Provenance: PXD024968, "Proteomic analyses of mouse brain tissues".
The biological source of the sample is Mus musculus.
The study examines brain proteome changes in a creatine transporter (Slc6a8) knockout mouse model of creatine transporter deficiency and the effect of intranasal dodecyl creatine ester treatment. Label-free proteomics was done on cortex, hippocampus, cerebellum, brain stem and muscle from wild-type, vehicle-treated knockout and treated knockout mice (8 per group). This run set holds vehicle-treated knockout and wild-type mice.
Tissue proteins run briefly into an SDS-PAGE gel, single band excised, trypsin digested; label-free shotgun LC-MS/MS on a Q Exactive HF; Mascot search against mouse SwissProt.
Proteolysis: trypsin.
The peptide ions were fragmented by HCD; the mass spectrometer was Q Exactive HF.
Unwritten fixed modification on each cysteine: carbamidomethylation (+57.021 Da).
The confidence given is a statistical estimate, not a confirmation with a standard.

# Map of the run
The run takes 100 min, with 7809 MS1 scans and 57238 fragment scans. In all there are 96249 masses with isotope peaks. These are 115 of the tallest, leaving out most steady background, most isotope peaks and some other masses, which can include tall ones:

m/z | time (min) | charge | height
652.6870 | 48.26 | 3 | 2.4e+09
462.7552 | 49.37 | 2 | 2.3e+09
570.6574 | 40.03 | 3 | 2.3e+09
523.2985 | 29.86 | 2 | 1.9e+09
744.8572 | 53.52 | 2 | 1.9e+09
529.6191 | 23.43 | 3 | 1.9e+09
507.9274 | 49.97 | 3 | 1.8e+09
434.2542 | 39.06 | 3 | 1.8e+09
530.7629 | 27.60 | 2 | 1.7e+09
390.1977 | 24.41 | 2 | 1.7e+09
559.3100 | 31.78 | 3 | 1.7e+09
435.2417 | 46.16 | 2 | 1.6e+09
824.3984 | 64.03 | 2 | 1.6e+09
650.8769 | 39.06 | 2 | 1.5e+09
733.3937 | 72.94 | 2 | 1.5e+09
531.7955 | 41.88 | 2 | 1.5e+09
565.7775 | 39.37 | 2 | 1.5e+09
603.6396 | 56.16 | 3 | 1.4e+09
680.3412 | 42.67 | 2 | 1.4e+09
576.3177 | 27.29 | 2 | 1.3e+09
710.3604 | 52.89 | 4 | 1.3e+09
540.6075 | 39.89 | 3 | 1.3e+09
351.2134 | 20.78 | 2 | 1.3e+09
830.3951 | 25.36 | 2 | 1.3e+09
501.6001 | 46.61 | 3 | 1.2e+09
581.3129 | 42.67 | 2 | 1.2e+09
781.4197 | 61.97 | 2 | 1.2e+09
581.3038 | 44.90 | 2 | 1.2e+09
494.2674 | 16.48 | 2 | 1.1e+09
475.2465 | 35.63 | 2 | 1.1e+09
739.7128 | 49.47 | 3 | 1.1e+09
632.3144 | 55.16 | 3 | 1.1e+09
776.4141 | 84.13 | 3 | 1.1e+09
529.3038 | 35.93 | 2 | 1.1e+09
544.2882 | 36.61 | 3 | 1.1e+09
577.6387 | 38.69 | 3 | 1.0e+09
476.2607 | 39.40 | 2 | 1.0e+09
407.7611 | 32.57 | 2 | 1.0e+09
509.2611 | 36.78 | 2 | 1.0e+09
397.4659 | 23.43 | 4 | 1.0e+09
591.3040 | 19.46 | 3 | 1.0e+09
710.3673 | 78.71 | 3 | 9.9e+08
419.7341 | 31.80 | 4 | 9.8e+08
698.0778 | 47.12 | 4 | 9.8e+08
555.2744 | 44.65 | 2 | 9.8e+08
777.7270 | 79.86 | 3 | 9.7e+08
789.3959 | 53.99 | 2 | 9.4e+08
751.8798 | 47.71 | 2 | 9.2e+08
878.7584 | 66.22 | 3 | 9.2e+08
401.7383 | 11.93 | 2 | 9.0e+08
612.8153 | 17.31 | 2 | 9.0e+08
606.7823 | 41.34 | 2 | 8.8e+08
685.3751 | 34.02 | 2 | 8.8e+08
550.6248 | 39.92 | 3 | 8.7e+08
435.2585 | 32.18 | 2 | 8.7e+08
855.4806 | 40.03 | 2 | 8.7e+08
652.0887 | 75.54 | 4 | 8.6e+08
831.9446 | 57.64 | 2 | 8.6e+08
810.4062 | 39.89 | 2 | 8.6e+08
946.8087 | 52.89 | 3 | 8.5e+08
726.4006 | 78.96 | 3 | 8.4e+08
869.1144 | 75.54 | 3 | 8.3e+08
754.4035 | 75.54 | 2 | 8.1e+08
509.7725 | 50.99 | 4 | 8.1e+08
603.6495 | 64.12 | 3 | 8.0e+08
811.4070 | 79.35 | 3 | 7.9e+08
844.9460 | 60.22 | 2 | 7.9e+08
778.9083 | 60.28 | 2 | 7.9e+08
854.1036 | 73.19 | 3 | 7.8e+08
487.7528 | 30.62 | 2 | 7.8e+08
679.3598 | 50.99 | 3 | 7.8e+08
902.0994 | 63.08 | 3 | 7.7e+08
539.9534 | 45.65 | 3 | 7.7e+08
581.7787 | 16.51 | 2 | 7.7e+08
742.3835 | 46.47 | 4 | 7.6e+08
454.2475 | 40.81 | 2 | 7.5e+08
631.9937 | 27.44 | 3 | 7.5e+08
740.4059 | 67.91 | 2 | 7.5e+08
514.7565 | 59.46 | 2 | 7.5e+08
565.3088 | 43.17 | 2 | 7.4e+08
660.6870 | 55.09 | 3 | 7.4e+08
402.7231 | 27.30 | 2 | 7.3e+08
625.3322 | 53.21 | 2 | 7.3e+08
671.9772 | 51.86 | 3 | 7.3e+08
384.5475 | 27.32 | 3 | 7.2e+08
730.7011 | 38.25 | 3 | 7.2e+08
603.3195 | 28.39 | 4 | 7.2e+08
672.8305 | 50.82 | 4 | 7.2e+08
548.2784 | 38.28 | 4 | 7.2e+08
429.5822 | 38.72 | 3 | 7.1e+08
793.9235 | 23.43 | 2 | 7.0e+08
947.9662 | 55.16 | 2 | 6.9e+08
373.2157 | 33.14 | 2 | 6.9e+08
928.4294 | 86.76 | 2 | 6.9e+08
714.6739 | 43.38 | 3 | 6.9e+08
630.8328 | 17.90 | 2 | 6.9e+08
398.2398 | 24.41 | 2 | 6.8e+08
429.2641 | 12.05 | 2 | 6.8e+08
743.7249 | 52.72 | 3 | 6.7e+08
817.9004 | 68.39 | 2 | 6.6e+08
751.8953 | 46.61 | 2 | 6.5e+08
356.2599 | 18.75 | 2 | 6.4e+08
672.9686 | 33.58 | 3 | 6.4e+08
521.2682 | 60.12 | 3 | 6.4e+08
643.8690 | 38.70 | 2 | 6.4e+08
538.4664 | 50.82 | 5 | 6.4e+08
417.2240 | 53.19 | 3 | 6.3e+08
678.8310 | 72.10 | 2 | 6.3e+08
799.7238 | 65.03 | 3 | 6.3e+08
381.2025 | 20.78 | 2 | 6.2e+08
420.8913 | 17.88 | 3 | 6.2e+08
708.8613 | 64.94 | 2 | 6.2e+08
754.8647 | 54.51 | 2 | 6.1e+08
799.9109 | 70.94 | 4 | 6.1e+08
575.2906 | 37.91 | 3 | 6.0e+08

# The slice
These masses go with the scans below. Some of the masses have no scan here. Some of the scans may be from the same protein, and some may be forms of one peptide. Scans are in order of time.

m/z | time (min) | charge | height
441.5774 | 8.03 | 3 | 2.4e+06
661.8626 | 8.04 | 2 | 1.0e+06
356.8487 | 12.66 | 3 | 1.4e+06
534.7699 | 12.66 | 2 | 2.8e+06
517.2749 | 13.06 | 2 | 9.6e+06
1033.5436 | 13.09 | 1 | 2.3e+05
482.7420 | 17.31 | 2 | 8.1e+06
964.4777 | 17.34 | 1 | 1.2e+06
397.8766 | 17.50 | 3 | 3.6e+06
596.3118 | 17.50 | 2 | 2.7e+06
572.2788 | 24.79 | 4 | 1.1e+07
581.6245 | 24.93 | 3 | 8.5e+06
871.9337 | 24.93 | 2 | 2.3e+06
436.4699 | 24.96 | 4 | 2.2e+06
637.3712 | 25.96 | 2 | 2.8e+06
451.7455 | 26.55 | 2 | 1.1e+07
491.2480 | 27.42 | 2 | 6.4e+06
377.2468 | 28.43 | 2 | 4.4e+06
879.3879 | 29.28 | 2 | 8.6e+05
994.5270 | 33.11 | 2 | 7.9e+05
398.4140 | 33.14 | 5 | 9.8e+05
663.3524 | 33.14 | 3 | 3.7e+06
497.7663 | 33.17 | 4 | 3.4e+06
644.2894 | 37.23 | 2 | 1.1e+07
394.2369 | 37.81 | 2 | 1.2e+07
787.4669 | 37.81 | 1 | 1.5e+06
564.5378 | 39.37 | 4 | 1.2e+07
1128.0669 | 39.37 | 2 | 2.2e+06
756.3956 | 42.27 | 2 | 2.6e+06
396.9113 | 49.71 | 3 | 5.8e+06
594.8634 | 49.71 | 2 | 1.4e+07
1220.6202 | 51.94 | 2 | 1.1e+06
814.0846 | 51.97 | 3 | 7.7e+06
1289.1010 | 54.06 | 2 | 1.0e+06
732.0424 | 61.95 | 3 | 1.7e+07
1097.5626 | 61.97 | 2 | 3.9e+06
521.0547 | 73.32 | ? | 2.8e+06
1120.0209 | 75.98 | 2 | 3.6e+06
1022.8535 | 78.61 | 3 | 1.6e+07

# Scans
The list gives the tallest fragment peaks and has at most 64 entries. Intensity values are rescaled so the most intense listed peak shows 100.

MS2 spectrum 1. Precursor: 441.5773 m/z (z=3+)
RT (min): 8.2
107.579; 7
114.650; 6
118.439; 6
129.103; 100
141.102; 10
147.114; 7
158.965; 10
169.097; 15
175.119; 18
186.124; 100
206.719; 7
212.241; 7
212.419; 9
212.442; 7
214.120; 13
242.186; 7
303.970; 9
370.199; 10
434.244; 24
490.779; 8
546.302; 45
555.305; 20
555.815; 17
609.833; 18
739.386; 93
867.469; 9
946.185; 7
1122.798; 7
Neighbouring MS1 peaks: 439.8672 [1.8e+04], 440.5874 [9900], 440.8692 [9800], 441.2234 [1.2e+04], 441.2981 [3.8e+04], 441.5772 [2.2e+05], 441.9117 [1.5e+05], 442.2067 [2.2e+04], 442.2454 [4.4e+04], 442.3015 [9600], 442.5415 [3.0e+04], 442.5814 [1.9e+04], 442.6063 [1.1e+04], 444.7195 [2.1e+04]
Annotation: y1+ +R at 175.12; y4+ +DKH at 555.31; y6+ +PS at 739.39; y6++ at 370.20; y7+ +K at 867.47; y7++ at 434.24; y8++ +I at 490.78; b2+ +NV at 214.12; y9-H2O++ at 546.30; a2+ at 186.12; internal-IK at 242.19
Interpretation: NVEIKPSDKHR (0.99)
From: Titin (Ttn, A2ASS6)

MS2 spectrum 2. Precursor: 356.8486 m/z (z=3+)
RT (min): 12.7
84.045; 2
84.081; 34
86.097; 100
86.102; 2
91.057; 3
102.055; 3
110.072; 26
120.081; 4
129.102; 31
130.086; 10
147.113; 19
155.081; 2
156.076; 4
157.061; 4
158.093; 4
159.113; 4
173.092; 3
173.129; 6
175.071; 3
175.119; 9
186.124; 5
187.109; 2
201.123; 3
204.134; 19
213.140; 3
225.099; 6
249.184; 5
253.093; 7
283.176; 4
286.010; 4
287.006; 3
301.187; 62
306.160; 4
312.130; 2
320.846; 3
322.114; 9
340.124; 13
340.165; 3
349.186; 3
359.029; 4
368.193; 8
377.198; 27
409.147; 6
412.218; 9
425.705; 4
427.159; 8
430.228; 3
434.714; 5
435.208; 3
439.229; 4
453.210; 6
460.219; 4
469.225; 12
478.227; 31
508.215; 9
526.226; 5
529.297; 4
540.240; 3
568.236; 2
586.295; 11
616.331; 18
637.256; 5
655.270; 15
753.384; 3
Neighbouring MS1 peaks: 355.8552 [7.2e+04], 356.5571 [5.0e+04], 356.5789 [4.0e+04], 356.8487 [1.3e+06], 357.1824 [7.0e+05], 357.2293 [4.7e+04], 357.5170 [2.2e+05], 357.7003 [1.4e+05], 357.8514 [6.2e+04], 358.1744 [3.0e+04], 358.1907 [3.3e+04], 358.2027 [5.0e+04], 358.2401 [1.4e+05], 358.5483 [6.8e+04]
Annotation: y1+ +K at 147.11; y2+ +G at 204.13; y3+ +P at 301.19; y4+ +E at 430.23; y5+ +V at 529.30; y6+ +S at 616.33; y7+ +H at 753.38; y7++ at 377.20; y8++ +D at 434.71; y9++ +S at 478.23; b2+ +LS at 201.12; b4+ +DH at 453.21; b5+ +S at 540.24; y1-H2O+ at 129.10; y1-NH3+ at 130.09; y2-H2O+ at 186.12; y2-NH3+ at 187.11; y3-H2O+ at 283.18; y4-H2O+ at 412.22; y7-H2O++ at 368.19; y8-H2O++ at 425.71; y9-H2O++ at 469.23; a2+ at 173.13; internal-PG at 155.08; internal-HS at 225.10; internal-DH at 253.09; internal-SDH-H2O at 322.11; internal-SDH at 340.12; internal-SDHS at 427.16; imm. E-H2O at 84.05; imm. K-NH3 at 84.08; imm. L/I at 86.10; imm. E at 102.06; imm. H at 110.07
Interpretation: LSDHSVEPGK (0.99)
From: Titin (Ttn, A2ASS6)

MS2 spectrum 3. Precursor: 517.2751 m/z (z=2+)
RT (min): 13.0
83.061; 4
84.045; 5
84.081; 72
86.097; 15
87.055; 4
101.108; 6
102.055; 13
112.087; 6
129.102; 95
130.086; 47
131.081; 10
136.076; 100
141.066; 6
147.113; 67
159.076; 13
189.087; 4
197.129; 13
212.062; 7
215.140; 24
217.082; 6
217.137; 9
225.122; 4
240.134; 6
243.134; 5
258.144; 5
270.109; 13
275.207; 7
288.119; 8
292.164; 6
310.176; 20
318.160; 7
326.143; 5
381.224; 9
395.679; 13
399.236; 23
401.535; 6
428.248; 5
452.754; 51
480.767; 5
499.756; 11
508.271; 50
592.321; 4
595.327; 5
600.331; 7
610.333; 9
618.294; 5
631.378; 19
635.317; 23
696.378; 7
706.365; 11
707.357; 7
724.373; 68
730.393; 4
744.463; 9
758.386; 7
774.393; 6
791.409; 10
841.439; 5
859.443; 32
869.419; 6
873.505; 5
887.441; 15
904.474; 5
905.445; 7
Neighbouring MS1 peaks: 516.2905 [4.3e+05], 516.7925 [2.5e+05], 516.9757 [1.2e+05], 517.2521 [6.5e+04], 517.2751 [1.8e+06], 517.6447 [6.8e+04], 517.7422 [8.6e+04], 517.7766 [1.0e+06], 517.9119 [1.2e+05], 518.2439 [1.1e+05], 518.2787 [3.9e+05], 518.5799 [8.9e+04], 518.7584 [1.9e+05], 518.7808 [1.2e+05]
Annotation: y1+ +K at 147.11; y2+ +Y at 310.18; y6+ at 635.32; y6++ at 318.16; y7+ +R at 791.41; y8++ +I at 452.75; b2+ +EI at 243.13; b3+ +R at 399.24; b6+ +PGG at 610.33; b7+ +N at 724.37; b8+ +Y at 887.44; y1-H2O+ at 129.10; y1-NH3+ at 130.09; y2-H2O+ at 292.16; y6-NH3+ at 618.29; y7-NH3+ at 774.39; b2-H2O+ at 225.12; b3-H2O+ at 381.22; b4-NH3++ at 240.13; b6-H2O+ at 592.32; b7-H2O+ at 706.37; b7-NH3+ at 707.36; b8-H2O+ at 869.42; a1+ at 102.06; a2+ at 215.14; a7+ at 696.38; a8+ at 859.44; prec-H2O++ at 508.27; imm. E-H2O at 84.05; imm. K-NH3 at 84.08; imm. L/I at 86.10; imm. N at 87.06; imm. K at 101.11; imm. R-NH3 at 112.09; imm. Y at 136.08
Interpretation: EIRPGGNYK (0.99)
From: Titin (Ttn, A2ASS6)

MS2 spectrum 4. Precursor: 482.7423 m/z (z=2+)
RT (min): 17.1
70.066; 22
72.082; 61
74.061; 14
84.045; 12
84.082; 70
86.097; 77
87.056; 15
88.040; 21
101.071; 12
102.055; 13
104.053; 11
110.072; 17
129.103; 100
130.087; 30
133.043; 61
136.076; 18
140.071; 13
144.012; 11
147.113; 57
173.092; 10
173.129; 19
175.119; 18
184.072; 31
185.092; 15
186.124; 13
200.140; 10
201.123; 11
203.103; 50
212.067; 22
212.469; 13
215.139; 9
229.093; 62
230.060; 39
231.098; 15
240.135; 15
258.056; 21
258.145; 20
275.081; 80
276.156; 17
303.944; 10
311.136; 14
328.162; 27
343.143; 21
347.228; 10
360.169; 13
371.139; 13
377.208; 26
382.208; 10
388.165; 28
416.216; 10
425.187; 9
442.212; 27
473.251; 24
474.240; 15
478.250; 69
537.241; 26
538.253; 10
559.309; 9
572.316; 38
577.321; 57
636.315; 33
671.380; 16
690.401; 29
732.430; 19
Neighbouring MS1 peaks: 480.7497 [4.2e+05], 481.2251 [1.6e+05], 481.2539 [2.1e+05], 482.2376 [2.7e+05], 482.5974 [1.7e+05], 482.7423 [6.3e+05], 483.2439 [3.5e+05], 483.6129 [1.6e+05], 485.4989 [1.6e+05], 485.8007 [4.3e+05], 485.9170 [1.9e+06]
Annotation: y1+ +K at 147.11; y2+ +E at 276.16; y3+ +T at 377.21; y4+ +T at 478.25; y5+ +V at 577.32; y6+ +I at 690.40; b2+ +CN at 275.08; b3+ +I at 388.17; y1-H2O+ at 129.10; y1-NH3+ at 130.09; y2-H2O+ at 258.15; y5-H2O+ at 559.31; b2-NH3+ at 258.06; b3-NH3+ at 371.14; a1+ at 133.04; a3+ at 360.17; imm. V at 72.08; imm. T at 74.06; imm. E-H2O at 84.05; imm. K-NH3 at 84.08; imm. L/I at 86.10; imm. N at 87.06; imm. E at 102.06
Interpretation: CNIVTTEK (0.99)
From: Titin (Ttn, A2ASS6)

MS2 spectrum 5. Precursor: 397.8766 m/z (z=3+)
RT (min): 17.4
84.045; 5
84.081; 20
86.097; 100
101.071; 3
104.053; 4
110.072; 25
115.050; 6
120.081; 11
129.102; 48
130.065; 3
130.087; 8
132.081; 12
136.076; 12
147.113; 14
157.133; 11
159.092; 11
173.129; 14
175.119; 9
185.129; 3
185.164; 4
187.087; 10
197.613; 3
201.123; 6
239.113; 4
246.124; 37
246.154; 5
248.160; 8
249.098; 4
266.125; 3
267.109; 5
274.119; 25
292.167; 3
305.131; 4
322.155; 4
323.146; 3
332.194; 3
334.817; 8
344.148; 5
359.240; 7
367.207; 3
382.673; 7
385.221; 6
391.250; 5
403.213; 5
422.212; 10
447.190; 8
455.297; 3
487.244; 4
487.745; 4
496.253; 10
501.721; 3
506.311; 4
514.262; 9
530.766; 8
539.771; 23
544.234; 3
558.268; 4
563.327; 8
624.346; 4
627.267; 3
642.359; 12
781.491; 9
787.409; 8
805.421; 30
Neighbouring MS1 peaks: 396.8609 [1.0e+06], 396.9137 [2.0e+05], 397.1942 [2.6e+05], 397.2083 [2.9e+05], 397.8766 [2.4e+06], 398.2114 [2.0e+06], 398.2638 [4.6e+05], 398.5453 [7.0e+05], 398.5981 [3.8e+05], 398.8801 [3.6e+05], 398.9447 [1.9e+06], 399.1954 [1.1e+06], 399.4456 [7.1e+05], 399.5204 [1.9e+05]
Annotation: y1+ +K at 147.11; y2+ +T at 248.16; y3+ +H at 385.22; y4+ +E at 514.26; y5+ +K at 642.36; y6+ +Y at 805.42; y6++ at 403.21; y7++ +W at 496.25; y8++ +S at 539.77; b2+ +IS at 201.12; y1-H2O+ at 129.10; y1-NH3+ at 130.09; y3-H2O+ at 367.21; y5-H2O+ at 624.35; y6-H2O+ at 787.41; y7-H2O++ at 487.24; y7-NH3++ at 487.75; y8-H2O++ at 530.77; a2+ at 173.13; internal-HT at 239.11; internal-SW-CO at 246.12; internal-EH-H2O at 249.10; internal-EH at 267.11; internal-SW at 274.12; internal-YK at 292.17; internal-YKEH at 558.27; imm. E-H2O at 84.05; imm. K-NH3 at 84.08; imm. L/I at 86.10; imm. H at 110.07; imm. Y at 136.08; imm. W at 159.09
Interpretation: ISWYKEHTK (0.99)
From: Titin (Ttn, A2ASS6)

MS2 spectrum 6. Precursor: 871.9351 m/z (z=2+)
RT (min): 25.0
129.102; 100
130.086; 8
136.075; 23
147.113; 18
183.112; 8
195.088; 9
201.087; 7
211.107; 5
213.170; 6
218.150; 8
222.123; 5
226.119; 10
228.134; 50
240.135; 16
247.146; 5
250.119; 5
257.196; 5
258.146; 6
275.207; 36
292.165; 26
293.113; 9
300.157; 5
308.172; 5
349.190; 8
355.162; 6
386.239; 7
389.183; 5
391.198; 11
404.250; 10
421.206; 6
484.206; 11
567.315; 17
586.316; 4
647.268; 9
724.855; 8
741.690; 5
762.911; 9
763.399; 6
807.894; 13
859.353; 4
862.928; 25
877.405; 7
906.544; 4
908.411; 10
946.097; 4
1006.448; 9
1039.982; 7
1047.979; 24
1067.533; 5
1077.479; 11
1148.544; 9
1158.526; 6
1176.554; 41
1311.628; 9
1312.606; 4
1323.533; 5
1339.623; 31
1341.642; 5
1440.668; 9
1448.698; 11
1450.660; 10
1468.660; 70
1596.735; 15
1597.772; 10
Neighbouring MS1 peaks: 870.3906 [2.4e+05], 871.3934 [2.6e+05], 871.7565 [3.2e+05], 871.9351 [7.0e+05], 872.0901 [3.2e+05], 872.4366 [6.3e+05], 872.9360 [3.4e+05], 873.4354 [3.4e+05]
Annotation: y1+ +K at 147.11; y2+ +K at 275.21; y3+ +E at 404.25; y4+ +Y at 567.32; b2+ +EA at 201.09; b3+ +V at 300.16; b7+ at 877.41; b8+ +E at 1006.45; b9+ +A at 1077.48; b10+ +V at 1176.55; b11+ +Y at 1339.62; b12+ +E at 1468.66; b13+ +K at 1596.74; y1-H2O+ at 129.10; y1-NH3+ at 130.09; y2-H2O+ at 257.20; y3-H2O+ at 386.24; b10-H2O+ at 1158.53; b12-H2O+ at 1450.66; a11+ at 1311.63; a12+ at 1440.67; prec-H2O++ at 862.93; internal-EK-H2O at 240.14; internal-EK at 258.15; internal-YE at 293.11; internal-YEK at 421.21; imm. Y at 136.08
Interpretation: EAVYEREEAVYEKK (0.99)
From: Titin (Ttn, A2ASS6)

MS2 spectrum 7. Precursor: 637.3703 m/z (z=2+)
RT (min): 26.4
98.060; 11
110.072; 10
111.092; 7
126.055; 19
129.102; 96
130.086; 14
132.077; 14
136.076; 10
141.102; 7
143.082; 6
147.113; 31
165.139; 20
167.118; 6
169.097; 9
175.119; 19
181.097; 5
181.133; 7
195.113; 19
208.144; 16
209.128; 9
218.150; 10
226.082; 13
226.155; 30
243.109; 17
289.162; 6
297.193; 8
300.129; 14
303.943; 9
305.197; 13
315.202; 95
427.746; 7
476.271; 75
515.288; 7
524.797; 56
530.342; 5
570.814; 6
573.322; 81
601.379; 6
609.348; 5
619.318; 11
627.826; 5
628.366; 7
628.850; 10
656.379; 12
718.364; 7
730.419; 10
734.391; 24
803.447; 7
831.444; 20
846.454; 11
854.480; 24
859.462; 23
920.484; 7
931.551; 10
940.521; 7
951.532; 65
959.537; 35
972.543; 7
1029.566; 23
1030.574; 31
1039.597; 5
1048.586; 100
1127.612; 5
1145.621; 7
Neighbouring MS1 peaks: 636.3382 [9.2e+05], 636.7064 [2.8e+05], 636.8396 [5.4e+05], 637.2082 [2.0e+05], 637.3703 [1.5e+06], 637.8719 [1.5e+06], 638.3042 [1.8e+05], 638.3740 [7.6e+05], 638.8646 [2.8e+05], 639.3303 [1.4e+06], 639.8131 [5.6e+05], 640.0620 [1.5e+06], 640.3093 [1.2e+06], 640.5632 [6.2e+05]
Annotation: y1+ +K at 147.11; y2+ +A at 218.15; y3+ +P at 315.20; y6+ +PMI at 656.38; y8+ +PT at 854.48; y8++ at 427.75; y9+ +P at 951.53; y9++ at 476.27; y10+ +P at 1048.59; y10++ at 524.80; y11++ +P at 573.32; b2+ +KP at 226.16; b8+ at 846.45; b9+ +I at 959.54; y1-H2O+ at 129.10; y1-NH3+ at 130.09; y3-H2O+ at 297.19; y10-H2O+ at 1030.57; b2-H2O+ at 208.14; b2-NH3+ at 209.13; b3-H2O+ at 305.20; prec-H2O++ at 628.37; internal-PA-CO at 141.10; internal-PP-CO at 167.12; internal-PA at 169.10; internal-PP at 195.11
Interpretation: KPPPPTPMIPAK (0.99)
From: Titin (Ttn, A2ASS6)

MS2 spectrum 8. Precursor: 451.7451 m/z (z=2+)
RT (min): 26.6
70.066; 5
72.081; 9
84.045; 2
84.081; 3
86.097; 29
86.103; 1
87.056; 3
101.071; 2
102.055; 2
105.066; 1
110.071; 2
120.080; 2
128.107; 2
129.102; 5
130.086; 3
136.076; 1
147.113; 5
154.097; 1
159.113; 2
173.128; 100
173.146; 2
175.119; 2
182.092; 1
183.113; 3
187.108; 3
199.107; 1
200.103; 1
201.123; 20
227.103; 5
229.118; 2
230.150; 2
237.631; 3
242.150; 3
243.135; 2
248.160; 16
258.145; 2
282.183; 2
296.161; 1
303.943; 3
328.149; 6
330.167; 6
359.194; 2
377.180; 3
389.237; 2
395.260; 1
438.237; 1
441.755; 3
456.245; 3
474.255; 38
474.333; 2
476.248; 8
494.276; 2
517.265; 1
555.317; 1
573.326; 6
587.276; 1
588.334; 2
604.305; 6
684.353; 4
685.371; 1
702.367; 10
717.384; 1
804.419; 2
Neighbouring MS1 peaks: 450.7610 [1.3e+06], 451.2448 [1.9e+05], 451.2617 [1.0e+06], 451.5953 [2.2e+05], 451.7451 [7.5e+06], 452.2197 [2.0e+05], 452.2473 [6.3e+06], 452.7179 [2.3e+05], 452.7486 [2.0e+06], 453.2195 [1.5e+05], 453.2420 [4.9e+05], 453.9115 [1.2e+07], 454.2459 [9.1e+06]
Annotation: y1+ +K at 147.11; y2+ +T at 248.16; y4+ +PE at 474.26; y4++ at 237.63; y5+ +V at 573.33; y6+ +E at 702.37; b2+ +SI at 201.12; b3+ +E at 330.17; y1-H2O+ at 129.10; y1-NH3+ at 130.09; y2-H2O+ at 230.15; y3-H2O+ at 359.19; y4-H2O+ at 456.25; y4-NH3++ at 229.12; y5-H2O+ at 555.32; y6-H2O+ at 684.35; b2-H2O+ at 183.11; a2+ at 173.13; internal-PE-CO at 199.11; internal-PE at 227.10; internal-IE at 243.14; internal-PET at 328.15; imm. P at 70.07; imm. V at 72.08; imm. E-H2O at 84.05; imm. K-NH3 at 84.08; imm. L/I at 86.10; imm. E at 102.06
Interpretation: SIEVPETK (0.99)
From: Titin (Ttn, A2ASS6)
Likely co-fragmented peptide: VSIQVSDR (2+, m/z 452.25): y1+ at 175.12; b2+ at 187.11; y3+ at 377.18; y4+ at 476.25; y5+ at 604.31; y6+ at 717.38; y7+ at 804.42

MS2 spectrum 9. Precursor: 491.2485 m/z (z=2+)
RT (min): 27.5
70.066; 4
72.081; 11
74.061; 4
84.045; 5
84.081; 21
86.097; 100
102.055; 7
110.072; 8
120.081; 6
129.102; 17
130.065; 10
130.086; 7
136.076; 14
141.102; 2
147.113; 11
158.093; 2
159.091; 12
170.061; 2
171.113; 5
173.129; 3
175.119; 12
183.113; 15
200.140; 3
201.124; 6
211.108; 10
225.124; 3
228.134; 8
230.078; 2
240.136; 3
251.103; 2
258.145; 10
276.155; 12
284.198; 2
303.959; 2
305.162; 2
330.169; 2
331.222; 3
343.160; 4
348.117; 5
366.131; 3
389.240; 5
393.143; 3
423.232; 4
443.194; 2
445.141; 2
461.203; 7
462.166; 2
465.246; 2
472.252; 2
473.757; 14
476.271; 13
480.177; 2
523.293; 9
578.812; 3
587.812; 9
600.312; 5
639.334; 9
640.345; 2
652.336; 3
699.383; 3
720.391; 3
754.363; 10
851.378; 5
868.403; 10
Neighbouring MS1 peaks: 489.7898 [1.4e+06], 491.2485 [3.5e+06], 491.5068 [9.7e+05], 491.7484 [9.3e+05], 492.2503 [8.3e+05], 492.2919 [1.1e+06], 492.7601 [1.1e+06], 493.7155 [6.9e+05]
Annotation: y1+ +K at 147.11; y2+ +E at 276.16; y3+ +I at 389.24; y4+ +S at 476.27; y5+ +Y at 639.33; y6+ +D at 754.36; y7+ +N at 868.40; b2+ +LN at 228.13; b3+ +D at 343.16; y1-H2O+ at 129.10; y1-NH3+ at 130.09; y2-H2O+ at 258.15; y7-NH3+ at 851.38; b2-NH3+ at 211.11; a2+ at 200.14; internal-SI-CO at 173.13; internal-SI-H2O at 183.11; internal-SI at 201.12; internal-ND at 230.08; internal-YS at 251.10; internal-SIE at 330.17; internal-DYS-H2O at 348.12; internal-DYS at 366.13; internal-NDY at 393.14; imm. E-H2O at 84.05; imm. K-NH3 at 84.08; imm. L/I at 86.10; imm. E at 102.06; imm. Y at 136.08
Interpretation: LNDYSIEK (0.99)
From: Titin (Ttn, A2ASS6)

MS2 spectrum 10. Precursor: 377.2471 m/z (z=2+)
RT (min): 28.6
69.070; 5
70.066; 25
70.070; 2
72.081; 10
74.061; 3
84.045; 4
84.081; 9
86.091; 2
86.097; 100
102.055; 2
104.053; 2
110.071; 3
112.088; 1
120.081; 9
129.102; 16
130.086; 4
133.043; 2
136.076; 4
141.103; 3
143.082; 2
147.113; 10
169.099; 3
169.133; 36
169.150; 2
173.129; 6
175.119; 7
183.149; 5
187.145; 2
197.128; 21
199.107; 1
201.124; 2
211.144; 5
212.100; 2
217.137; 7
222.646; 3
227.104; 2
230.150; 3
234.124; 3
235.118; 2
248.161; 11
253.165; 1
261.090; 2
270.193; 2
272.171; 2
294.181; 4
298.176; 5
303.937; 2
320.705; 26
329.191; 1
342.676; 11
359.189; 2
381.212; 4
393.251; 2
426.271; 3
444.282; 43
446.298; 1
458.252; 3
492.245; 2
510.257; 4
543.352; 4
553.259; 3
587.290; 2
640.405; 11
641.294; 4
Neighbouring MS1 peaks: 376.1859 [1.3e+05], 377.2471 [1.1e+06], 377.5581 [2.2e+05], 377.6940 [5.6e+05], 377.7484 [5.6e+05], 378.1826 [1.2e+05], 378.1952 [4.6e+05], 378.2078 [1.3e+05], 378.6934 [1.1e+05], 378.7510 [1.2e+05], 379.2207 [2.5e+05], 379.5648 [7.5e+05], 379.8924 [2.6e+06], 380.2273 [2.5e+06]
Annotation: y1+ +K at 147.11; y2+ +T at 248.16; y4+ +PV at 444.28; y4++ at 222.65; y5+ +V at 543.35; y6+ +P at 640.41; y6++ at 320.71; b2+ +IP at 211.14; y1-H2O+ at 129.10; y1-NH3+ at 130.09; y2-H2O+ at 230.15; y4-H2O+ at 426.27; a2+ at 183.15; internal-PV-CO at 169.13; internal-VT-CO at 173.13; internal-PV at 197.13; internal-VT at 201.12; internal-PVP at 294.18; internal-PVT at 298.18; internal-PVPV at 393.25; imm. P at 70.07; imm. V at 72.08; imm. T at 74.06; imm. K-NH3 at 84.08; imm. L/I at 86.10
Interpretation: IPVPVTK (0.98)
From: Titin (Ttn, A2ASS6)

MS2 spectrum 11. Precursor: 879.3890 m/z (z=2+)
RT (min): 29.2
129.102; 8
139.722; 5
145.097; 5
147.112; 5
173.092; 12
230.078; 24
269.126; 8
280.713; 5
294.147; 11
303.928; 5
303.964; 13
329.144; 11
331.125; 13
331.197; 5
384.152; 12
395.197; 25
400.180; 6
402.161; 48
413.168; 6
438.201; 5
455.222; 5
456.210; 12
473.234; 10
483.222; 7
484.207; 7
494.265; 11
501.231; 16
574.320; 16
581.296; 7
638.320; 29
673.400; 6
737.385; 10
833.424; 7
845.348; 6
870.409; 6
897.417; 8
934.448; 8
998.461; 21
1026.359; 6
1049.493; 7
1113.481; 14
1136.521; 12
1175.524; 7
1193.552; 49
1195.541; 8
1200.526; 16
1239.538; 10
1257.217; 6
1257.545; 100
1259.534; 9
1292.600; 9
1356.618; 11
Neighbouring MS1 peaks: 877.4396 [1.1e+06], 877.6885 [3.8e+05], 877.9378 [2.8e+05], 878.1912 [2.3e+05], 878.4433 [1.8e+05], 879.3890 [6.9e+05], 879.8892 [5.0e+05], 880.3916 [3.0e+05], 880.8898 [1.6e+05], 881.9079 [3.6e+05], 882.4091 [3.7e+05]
Annotation: y1+ +K at 147.11; y2+ +M(ox) at 294.15; y3+ +T at 395.20; y4+ +V at 494.27; y5+ +S at 581.30; y6+ +G at 638.32; y7+ +V at 737.39; y8+ +C at 897.42; y9+ +T at 998.46; y10+ +D at 1113.48; y11+ +S at 1200.53; y12+ +G at 1257.55; y13+ +V at 1356.62; b2+ +AT at 173.09; b4+ +ND at 402.16; b5+ +V at 501.23; y1-H2O+ at 129.10; y3-CH4SO+ at 331.20; y6-CH4SO+ at 574.32; y8-CH4SO+ at 833.42; y10-CH4SO+ at 1049.49; y11-CH4SO+ at 1136.52; y12-CH4SO+ at 1193.55; y12-H2O+ at 1239.54; b3-H2O+ at 269.13; b4-H2O+ at 384.15; b5-H2O+ at 483.22; b5-NH3+ at 484.21; a2+ at 145.10; a5+ at 473.23; internal-ND at 230.08; internal-NDV at 329.14; internal-TND at 331.13
Interpretation: ATNDVGSDTCVGSVTM(ox)K (0.99)
From: Titin (Ttn, A2ASS6)

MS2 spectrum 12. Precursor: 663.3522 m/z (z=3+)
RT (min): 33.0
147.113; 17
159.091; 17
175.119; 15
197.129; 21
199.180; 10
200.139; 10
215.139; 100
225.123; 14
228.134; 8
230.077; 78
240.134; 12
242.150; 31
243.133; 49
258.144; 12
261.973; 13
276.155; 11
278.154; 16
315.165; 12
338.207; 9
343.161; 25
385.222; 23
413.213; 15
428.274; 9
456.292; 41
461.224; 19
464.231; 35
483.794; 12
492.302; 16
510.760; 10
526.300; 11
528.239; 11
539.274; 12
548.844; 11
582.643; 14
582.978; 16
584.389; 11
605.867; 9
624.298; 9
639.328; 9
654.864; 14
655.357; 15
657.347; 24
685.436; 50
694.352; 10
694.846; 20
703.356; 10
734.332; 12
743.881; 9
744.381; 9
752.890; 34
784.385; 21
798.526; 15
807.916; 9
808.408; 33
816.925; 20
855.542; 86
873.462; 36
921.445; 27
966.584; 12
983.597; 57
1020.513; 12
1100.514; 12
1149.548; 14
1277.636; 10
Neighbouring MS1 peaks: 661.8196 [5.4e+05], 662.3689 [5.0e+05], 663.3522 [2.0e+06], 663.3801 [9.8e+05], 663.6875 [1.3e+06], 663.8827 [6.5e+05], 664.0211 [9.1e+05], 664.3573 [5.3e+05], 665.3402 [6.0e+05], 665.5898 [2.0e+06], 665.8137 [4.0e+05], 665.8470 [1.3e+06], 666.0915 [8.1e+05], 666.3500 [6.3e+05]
Annotation: y1+ +K at 147.11; y2+ +E at 276.16; y3+ +H at 413.21; y4+ +L at 526.30; y6+ +EE at 784.39; y7+ +H at 921.45; y7++ at 461.22; y8+ +V at 1020.51; y8++ at 510.76; y9+ +E at 1149.55; y10+ +K at 1277.64; y10++ at 639.33; y11++ +Q at 703.36; y12++ +V at 752.89; y13++ +Q at 816.93; y14++ +I at 873.46; y14+++ at 582.64; b2+ +EI at 243.13; y2-H2O+ at 258.14; y11-H2O++ at 694.35; y11-NH3++ at 694.85; y12-H2O++ at 743.88; y12-NH3++ at 744.38; y13-H2O++ at 807.92; y13-NH3++ at 808.41; b2-H2O+ at 225.12; b3-H2O+ at 338.21; a2+ at 215.14; prec-H2O+++ at 657.35; internal-QV-CO at 200.14; internal-QV at 228.13; internal-IQ at 242.15; y14+++ M+1 at 582.98
Interpretation: EIIQVQKEVHEELHEK (0.99)
From: Titin (Ttn, A2ASS6)

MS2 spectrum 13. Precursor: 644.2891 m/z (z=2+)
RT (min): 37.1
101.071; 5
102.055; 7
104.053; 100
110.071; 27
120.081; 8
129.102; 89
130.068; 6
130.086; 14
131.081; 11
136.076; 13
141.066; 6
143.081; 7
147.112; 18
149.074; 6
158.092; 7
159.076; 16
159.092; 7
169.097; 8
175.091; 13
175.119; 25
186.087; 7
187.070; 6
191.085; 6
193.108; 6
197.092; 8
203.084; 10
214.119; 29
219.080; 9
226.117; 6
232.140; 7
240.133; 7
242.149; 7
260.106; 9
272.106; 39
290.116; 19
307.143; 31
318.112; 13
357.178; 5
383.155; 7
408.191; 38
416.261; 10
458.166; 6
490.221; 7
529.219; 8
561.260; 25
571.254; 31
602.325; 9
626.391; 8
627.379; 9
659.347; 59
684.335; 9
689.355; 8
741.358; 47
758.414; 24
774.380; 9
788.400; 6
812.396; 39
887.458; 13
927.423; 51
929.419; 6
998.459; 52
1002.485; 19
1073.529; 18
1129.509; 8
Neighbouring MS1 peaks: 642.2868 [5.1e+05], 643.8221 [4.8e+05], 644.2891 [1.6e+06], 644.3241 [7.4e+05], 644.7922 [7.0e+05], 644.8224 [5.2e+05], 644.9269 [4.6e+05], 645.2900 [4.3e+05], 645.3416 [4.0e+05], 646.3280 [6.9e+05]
Annotation: y1+ +K at 147.11; y2+ +C at 307.14; y3+ +T at 408.19; y4+ +Y at 571.25; y5+ +L at 684.34; y6+ +G at 741.36; y7+ +A at 812.40; y8+ +D at 927.42; y9+ +A at 998.46; y10+ +M at 1129.51; b2+ +AS at 159.08; b3+ +M at 290.12; y1-H2O+ at 129.10; y1-NH3+ at 130.09; b2-H2O+ at 141.07; b3-H2O+ at 272.11; b5-H2O+ at 458.17; a2+ at 131.08; internal-MA-CO at 175.09; internal-AD at 187.07; internal-SM-CO at 191.09; internal-MA at 203.08; internal-SM at 219.08; internal-AGL at 242.15; internal-MAD at 318.11; internal-DAGL at 357.18; imm. M at 104.05; imm. Y at 136.08
Interpretation: ASMADAGLYTCK (0.99)
From: Titin (Ttn, A2ASS6)

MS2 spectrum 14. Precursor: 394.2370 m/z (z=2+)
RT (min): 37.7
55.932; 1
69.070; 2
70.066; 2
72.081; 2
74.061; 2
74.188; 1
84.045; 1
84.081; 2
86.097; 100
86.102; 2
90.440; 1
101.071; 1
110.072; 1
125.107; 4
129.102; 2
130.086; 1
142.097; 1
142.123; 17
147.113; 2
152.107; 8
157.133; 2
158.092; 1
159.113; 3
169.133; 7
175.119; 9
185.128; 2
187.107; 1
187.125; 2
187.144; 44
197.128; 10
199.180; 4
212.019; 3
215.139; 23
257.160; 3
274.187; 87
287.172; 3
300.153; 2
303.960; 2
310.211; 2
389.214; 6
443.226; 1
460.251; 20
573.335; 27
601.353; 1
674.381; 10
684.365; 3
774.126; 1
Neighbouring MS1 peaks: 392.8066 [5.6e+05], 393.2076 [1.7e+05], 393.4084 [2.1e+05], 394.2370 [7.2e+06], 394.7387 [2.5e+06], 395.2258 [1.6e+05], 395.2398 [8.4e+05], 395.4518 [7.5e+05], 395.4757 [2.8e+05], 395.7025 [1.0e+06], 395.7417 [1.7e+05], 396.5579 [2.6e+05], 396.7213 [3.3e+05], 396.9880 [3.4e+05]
Annotation: y1+ +R at 175.12; y2+ +V at 274.19; y3+ +D at 389.21; y4+ +A at 460.25; y5+ +I at 573.34; y5++ at 287.17; y6+ +T at 674.38; b2+ +LT at 215.14; y1-NH3+ at 158.09; y2-NH3+ at 257.16; y4-NH3+ at 443.23; b2-H2O+ at 197.13; b3-H2O+ at 310.21; a2+ at 187.14; internal-IA-CO at 157.13; internal-IA at 185.13; internal-IAD at 300.15; imm. V at 72.08; imm. T at 74.06; imm. L/I at 86.10
Interpretation: LTIADVR (0.99)
From: Titin (Ttn, A2ASS6)

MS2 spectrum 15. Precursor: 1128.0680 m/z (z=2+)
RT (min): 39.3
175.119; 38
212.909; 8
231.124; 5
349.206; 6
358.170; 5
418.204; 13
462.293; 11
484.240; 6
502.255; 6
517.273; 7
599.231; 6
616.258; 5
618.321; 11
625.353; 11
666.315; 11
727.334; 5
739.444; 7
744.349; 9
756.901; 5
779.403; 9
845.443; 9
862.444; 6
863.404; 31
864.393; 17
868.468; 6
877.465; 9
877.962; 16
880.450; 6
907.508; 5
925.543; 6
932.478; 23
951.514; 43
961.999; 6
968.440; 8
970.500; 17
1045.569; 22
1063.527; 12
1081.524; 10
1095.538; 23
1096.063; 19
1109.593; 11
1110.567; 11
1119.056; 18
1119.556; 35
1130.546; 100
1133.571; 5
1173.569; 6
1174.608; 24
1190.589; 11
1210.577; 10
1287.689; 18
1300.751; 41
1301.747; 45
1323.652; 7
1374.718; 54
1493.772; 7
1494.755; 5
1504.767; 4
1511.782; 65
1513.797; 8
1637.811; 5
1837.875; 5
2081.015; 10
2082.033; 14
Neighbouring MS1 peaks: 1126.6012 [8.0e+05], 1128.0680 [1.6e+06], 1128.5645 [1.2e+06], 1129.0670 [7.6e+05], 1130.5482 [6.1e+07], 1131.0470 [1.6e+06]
Annotation: y1+ +R at 175.12; y3+ +QD at 418.20; y4+ +V at 517.27; y5+ +T at 618.32; y7+ +NL at 845.44; y8+ +S at 932.48; y9+ +L at 1045.57; y10+ +E at 1174.61; y11+ +L at 1287.69; y12+ +S at 1374.72; y13+ +H at 1511.78; y15++ +NK at 877.47; y17++ +AD at 970.50; b6+ at 616.26; b7+ +K at 744.35; b9+ +HS at 968.44; b10+ +L at 1081.52; b11+ +E at 1210.58; b12+ +L at 1323.65; b15+ +SNL at 1637.81; b19+ at 2081.02; y13-H2O+ at 1493.77; y13-NH3+ at 1494.76; b6-NH3+ at 599.23; b8-H2O+ at 863.40; b8-NH3+ at 864.39; b10-H2O+ at 1063.53; prec-H2O++ at 1119.06; prec-NH3++ at 1119.56; internal-DNK at 358.17; y15++ M+1 at 877.96; b19+ M+1 at 2082.03
Interpretation: VTDADNKHSLELSNLTVQDR (0.99)
From: Titin (Ttn, A2ASS6)

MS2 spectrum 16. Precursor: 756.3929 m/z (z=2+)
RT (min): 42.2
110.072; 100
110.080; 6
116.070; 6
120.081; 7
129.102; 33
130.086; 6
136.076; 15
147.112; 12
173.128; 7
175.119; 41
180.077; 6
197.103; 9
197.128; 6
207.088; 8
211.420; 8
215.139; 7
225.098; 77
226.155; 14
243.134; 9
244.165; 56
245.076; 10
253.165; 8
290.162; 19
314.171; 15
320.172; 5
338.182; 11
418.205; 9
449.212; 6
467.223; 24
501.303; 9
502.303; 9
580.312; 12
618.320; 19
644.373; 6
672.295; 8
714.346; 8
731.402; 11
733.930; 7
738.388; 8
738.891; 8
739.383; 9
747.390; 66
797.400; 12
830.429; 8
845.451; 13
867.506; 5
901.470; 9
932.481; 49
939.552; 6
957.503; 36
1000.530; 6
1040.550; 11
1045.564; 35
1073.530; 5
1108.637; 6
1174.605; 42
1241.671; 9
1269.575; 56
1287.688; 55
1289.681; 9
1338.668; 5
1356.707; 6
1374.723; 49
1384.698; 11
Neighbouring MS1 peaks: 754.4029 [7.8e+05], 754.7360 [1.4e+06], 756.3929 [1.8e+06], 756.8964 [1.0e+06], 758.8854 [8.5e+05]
Relative to scan 15, this peptide measures about 743.35 Da lighter. Shared peaks include that scan's y3+, y5+, y7+, y8+, y9+, y10+, y11+ and y12+. Shifted by that mass: scan 15's b10+ to 338.18 (b3+ here), b11+ to 467.22 (b4+ here), b12+ to 580.31 (b5+ here).
Annotation: y1+ +R at 175.12; y3+ +QD at 418.21; y5+ +TV at 618.32; y6+ +L at 731.40; y7+ +N at 845.45; y8+ +S at 932.48; y9+ +L at 1045.56; y10+ +E at 1174.61; y11+ +L at 1287.69; y12+ +S at 1374.72; b2+ +HS at 225.10; b3+ +L at 338.18; b4+ +E at 467.22; b5+ +L at 580.31; y12-H2O+ at 1356.71; b2-H2O+ at 207.09; b3-H2O+ at 320.17; b4-H2O+ at 449.21; a2+ at 197.10; prec-H2O++ at 747.39; internal-LT-H2O at 197.13; internal-LT at 215.14; internal-LE at 243.13; imm. H at 110.07
Interpretation: HSLELSNLTVQDR (0.99)
From: Titin (Ttn, A2ASS6)

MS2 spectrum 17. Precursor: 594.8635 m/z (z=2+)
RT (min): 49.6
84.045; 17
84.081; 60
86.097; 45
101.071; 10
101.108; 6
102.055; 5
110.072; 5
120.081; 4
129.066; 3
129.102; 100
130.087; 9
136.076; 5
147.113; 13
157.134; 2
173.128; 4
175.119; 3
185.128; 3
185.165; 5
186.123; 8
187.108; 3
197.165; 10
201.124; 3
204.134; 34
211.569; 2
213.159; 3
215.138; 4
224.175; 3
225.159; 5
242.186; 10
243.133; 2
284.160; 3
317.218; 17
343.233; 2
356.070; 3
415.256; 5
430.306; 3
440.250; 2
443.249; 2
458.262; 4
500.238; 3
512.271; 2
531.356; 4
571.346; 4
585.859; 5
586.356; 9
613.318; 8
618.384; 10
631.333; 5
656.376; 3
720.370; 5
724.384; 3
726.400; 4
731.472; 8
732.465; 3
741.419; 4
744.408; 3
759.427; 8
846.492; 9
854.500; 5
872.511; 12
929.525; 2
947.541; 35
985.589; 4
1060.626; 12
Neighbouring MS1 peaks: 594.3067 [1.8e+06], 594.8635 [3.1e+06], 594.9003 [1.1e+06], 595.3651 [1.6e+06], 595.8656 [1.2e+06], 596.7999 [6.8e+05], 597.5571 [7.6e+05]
Annotation: y1+ +K at 147.11; y2+ +G at 204.13; y3+ +I at 317.22; y4+ +I at 430.31; y5+ +T at 531.36; y6+ +S at 618.38; y7+ +I at 731.47; y8+ +D at 846.49; y9+ +T at 947.54; y10+ +L at 1060.63; b2+ +KL at 242.19; b3+ +T at 343.23; b4+ +D at 458.26; b5+ +I at 571.35; b7+ +ST at 759.43; b8+ +I at 872.51; b9+ +I at 985.59; y1-H2O+ at 129.10; y1-NH3+ at 130.09; y2-H2O+ at 186.12; y2-NH3+ at 187.11; y9-H2O+ at 929.53; b2-H2O+ at 224.18; b2-NH3+ at 225.16; b4-H2O+ at 440.25; b7-H2O+ at 741.42; b8-H2O+ at 854.50; a1+ at 101.11; prec-H2O++ at 585.86; prec-NH3++ at 586.36; internal-IS-CO at 173.13; internal-IS at 201.12; internal-LT at 215.14; internal-ISTI at 415.26; internal-LTDI at 443.25; imm. K-NH3 at 84.08; imm. L/I at 86.10
Interpretation: KLTDISTIIGK (0.99)
From: Titin (Ttn, A2ASS6)

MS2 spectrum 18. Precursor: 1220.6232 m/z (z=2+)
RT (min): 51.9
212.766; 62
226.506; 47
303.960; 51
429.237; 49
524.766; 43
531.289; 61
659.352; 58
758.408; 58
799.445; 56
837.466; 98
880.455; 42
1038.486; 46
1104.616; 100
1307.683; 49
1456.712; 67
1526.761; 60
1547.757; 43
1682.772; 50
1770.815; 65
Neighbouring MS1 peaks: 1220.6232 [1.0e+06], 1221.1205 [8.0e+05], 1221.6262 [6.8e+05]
Annotation: y5+ at 531.29; y6+ +Q at 659.35; y7+ +V at 758.41; y14+ at 1526.76; y16+ +ED at 1770.82; b7+ at 799.45
Interpretation: ILSVEKEDAGTYTFQVQNNVGK (0.90)
From: Titin (Ttn, A2ASS6)

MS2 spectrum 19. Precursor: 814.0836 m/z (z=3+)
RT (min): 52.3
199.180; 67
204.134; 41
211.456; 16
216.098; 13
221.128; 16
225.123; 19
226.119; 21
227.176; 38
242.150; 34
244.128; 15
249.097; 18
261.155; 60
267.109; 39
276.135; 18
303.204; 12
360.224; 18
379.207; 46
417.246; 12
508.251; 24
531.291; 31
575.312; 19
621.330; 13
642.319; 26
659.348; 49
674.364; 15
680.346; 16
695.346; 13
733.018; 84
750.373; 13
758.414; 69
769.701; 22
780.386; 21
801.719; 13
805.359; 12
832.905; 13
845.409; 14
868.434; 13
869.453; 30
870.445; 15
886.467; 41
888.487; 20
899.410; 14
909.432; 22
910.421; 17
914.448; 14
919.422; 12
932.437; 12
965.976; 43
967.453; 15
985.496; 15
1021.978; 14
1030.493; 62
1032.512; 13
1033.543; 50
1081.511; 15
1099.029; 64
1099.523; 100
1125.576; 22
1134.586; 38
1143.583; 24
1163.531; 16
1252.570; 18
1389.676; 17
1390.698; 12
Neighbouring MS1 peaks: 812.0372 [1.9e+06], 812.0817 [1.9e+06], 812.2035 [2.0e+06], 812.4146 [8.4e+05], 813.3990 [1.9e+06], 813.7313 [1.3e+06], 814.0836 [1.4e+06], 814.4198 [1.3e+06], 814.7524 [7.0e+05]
The same neutral mass as scan 18, in a different charge state and at about the same time. Recurring here: that scan's y5+, y6+ and y7+.
Annotation: y2+ +GK at 204.13; y3+ +V at 303.20; y4+ +N at 417.25; y5+ +N at 531.29; y6+ +Q at 659.35; y7+ +V at 758.41; y8+ +Q at 886.47; y9+ +F at 1033.54; y10+ +T at 1134.59; b2+ +IL at 227.18; b11+ at 1143.58; y6-NH3+ at 642.32; y8-NH3+ at 869.45; y20-NH3++ at 1099.03; b11-H2O+ at 1125.58; b13-H2O+ at 1389.68; b13-H2O++ at 695.35; b15-H2O++ at 832.91; a2+ at 199.18; y20-NH3++ M+1 at 1099.52
Interpretation: ILSVEKEDAGTYTFQVQNNVGK (0.99)
From: Titin (Ttn, A2ASS6)
Likely co-fragmented peptide: IQHELEEAEERADIAESQVNK (3+, m/z 813.40): b2+ at 242.15; y2+ at 261.16; y3+ at 360.22; b3+ at 379.21; b4+ at 508.25; y5+ at 575.31; b6+ at 750.37

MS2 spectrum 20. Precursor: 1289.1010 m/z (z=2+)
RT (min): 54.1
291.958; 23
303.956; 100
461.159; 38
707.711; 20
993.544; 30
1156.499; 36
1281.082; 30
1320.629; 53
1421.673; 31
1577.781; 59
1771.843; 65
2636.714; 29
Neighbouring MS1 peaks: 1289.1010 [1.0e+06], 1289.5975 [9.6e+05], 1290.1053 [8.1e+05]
Annotation: y9+ at 993.54; y12+ +PDD at 1320.63; y13+ +T at 1421.67; y16+ +HNV at 1771.84; b3+ +CHY at 461.16; b9+ at 1156.50
Interpretation: CHYMTIHNVTPDDEGVYSVIAR (0.60)
From: Titin (Ttn, A2ASS6), if the peptide is right

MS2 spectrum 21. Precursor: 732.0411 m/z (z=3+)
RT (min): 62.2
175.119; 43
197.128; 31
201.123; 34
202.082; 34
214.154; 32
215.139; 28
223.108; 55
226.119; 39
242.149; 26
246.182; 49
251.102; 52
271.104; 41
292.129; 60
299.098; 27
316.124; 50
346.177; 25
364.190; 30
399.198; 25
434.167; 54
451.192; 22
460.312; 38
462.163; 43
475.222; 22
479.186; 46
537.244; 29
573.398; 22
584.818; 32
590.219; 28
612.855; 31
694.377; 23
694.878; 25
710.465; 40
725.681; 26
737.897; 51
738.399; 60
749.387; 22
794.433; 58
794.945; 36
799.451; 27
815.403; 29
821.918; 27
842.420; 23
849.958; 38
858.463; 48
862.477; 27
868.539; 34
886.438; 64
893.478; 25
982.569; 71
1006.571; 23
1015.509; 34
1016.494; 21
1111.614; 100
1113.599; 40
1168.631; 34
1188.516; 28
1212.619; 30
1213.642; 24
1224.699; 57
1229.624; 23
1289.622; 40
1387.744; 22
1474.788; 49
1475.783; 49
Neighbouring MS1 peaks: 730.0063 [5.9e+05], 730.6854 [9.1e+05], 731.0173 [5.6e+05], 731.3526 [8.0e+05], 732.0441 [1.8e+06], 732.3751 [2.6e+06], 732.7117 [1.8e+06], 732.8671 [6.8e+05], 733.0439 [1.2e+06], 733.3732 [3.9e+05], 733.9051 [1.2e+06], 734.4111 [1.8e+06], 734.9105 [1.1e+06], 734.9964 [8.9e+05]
Annotation: y2+ +VK at 246.18; y4+ +TI at 460.31; y5+ +L at 573.40; y6+ +H at 710.47; y8+ +SA at 868.54; y9+ +N at 982.57; y10+ +E at 1111.61; y11+ +L at 1224.70; y11++ at 612.86; y12+ +Y at 1387.74; y12++ at 694.38; y13+ +S at 1474.79; y13++ at 737.90; y14++ +I at 794.43; y15++ +Q at 858.46; b3+ +SGG at 202.08; b4+ +N at 316.12; b5+ +Y at 479.19; y15-NH3++ at 849.96; b4-NH3+ at 299.10; b5-NH3+ at 462.16; b6-NH3+ at 590.22; b19-H2O++ at 1015.51; a5+ at 451.19; internal-LT-H2O at 197.13; internal-IS at 201.12; internal-QI-CO at 214.15; internal-LT at 215.14; internal-SY-CO at 223.11; internal-QI at 242.15; internal-SY at 251.10; internal-YQ at 292.13; internal-ISY-H2O at 346.18; internal-ISY at 364.19; y12++ M+1 at 694.88; y13++ M+1 at 738.40; y13+ M+1 at 1475.78
Interpretation: SGGNYQISYLENSAHLTIVK (0.99)
From: Titin (Ttn, A2ASS6)

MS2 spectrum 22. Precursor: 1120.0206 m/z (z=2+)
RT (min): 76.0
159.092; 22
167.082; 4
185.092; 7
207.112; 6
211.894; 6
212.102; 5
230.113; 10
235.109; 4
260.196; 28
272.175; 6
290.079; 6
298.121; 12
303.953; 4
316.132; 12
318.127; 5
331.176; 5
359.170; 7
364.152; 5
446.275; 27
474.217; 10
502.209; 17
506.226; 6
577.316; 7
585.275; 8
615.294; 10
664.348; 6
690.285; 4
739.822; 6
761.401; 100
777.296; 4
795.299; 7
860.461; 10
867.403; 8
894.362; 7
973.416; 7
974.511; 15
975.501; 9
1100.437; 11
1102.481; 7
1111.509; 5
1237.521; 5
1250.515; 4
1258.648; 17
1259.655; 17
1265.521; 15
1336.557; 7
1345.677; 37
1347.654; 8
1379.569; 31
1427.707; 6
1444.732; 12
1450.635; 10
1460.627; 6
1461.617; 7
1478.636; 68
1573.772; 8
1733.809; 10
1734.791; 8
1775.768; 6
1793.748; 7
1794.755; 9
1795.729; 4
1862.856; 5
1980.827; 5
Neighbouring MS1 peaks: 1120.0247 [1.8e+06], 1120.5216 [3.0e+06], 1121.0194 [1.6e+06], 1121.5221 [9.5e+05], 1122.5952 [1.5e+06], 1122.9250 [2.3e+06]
Annotation: y2+ +LK at 260.20; y3+ +W at 446.28; y4+ +M at 577.32; y5+ +S at 664.35; y6+ +P at 761.40; y7+ +V at 860.46; y8+ +N at 974.51; y10+ +HF at 1258.65; y11+ +S at 1345.68; y12+ +V at 1444.73; y13+ +E at 1573.77; y14+ +C at 1733.81; y14++ at 867.40; y15+ +E at 1862.86; b3+ +AAS at 230.11; b5+ +FE at 506.23; b7+ +CE at 795.30; b8+ +V at 894.36; b11+ +SHF at 1265.52; b12+ +N at 1379.57; b12++ at 690.29; b13+ +V at 1478.64; b13++ at 739.82; b16+ +PSM at 1793.75; y12-NH3+ at 1427.71; b3-H2O+ at 212.10; b4-H2O+ at 359.17; b7-H2O+ at 777.30; b10-H2O+ at 1100.44; b13-H2O+ at 1460.63; b13-NH3+ at 1461.62; b16-H2O+ at 1775.77; a11+ at 1237.52; a13+ at 1450.64; prec-NH3++ at 1111.51; internal-PS-H2O at 167.08; internal-PS at 185.09; internal-SF-CO at 207.11; internal-SF at 235.11; internal-EC at 290.08; internal-PSM-H2O at 298.12; internal-PSM at 316.13; internal-MW at 318.13; internal-SFE at 364.15; internal-PSMW at 502.21; internal-PSMWL at 615.29; imm. W at 159.09; y10+ M+1 at 1259.66; b16+ M+1 at 1794.76
Interpretation: AASFECEVSHFNVPSMWLK (0.99)
From: Titin (Ttn, A2ASS6)

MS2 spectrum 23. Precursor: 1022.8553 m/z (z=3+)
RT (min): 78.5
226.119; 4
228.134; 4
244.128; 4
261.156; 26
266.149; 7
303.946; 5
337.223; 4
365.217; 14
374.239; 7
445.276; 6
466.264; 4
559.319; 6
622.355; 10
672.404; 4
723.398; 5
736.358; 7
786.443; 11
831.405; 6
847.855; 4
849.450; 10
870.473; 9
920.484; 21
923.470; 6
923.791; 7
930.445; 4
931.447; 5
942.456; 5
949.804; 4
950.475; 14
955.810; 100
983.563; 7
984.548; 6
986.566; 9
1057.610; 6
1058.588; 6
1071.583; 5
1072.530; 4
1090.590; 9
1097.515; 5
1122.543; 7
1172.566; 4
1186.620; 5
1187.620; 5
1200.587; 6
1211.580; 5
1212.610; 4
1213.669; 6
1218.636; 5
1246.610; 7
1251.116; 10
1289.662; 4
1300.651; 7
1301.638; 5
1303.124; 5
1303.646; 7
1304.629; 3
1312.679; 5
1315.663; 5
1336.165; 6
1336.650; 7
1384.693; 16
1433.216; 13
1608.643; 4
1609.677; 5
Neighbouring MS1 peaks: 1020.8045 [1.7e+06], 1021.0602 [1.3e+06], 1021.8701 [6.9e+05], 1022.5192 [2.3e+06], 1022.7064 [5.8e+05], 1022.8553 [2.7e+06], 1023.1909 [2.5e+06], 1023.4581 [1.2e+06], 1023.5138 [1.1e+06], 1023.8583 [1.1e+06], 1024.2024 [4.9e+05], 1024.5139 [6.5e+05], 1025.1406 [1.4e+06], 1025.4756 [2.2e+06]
Annotation: b16++ at 950.48; b22++ at 1301.64; b20-NH3++ at 1172.57; b23-H2O++ at 1336.17; b23-NH3++ at 1336.65
Interpretation: QIVPSRYFSMSFENNVASFRIQSVMK at M+1 (0.45)
From: Titin (Ttn, A2ASS6), if the peptide is right

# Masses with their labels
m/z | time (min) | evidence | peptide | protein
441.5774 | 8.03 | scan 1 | NVEIKPSDKHR | Ttn
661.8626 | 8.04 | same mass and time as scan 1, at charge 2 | NVEIKPSDKHR | Ttn
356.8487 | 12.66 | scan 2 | LSDHSVEPGK | Ttn
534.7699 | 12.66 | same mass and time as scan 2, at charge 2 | LSDHSVEPGK | Ttn
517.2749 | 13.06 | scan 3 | EIRPGGNYK | Ttn
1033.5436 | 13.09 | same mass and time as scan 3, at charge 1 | EIRPGGNYK | Ttn
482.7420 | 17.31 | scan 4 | CNIVTTEK | Ttn
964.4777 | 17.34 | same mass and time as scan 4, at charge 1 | CNIVTTEK | Ttn
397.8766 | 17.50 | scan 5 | ISWYKEHTK | Ttn
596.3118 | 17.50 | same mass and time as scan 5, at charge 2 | ISWYKEHTK | Ttn
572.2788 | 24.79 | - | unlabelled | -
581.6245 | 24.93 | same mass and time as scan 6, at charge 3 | EAVYEREEAVYEKK | Ttn
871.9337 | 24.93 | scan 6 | EAVYEREEAVYEKK | Ttn
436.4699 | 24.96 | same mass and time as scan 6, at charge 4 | EAVYEREEAVYEKK | Ttn
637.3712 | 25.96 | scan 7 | KPPPPTPMIPAK | Ttn
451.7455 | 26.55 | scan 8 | SIEVPETK | Ttn
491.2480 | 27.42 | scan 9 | LNDYSIEK | Ttn
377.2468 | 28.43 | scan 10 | IPVPVTK | Ttn
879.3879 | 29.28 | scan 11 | ATNDVGSDTCVGSVTM(ox)K | Ttn
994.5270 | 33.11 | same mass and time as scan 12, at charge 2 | EIIQVQKEVHEELHEK | Ttn
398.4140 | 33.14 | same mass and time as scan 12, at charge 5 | EIIQVQKEVHEELHEK | Ttn
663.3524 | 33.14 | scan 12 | EIIQVQKEVHEELHEK | Ttn
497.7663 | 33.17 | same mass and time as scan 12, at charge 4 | EIIQVQKEVHEELHEK | Ttn
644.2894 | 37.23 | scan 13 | ASMADAGLYTCK | Ttn
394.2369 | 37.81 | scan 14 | LTIADVR | Ttn
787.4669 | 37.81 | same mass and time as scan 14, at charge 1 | LTIADVR | Ttn
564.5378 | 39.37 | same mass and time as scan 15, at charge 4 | VTDADNKHSLELSNLTVQDR | Ttn
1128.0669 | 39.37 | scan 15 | VTDADNKHSLELSNLTVQDR | Ttn
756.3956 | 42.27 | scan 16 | HSLELSNLTVQDR | Ttn
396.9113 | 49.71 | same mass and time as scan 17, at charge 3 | KLTDISTIIGK | Ttn
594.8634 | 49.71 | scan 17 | KLTDISTIIGK | Ttn
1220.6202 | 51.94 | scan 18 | ILSVEKEDAGTYTFQVQNNVGK | Ttn
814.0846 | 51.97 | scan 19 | ILSVEKEDAGTYTFQVQNNVGK | Ttn
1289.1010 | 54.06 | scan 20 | CHYMTIHNVTPDDEGVYSVIAR (uncertain) | Ttn, if the peptide is right
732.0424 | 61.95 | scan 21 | SGGNYQISYLENSAHLTIVK | Ttn
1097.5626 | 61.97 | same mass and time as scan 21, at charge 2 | SGGNYQISYLENSAHLTIVK | Ttn
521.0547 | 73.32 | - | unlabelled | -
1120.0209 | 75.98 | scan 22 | AASFECEVSHFNVPSMWLK | Ttn
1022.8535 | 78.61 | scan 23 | QIVPSRYFSMSFENNVASFRIQSVMK at M+1 (only a guess) | Ttn, if the peptide is right

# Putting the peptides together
- Scans 1, 2, 3, 4, 5, 6, 7, 8, 9, 10, 11, 12, 13, 14, 15, 16, 17, 18, 19, 21 and 22: 20 peptides of Titin (Ttn, A2ASS6). These scans cover residues 2837-2847, 2896-2922, 4487-4506, 6651-6672, 6880-6889, 6920-6927, 7939-7947, 8139-8147, 8361-8377, 8385-8395, 8762-8769, 9083-9102, 9200-9211, 9689-9695, 9900-9911, 9941-9954, 10035-10050 and 10244-10250 of its 35213 residues. Scans 20 and 23 may belong here too.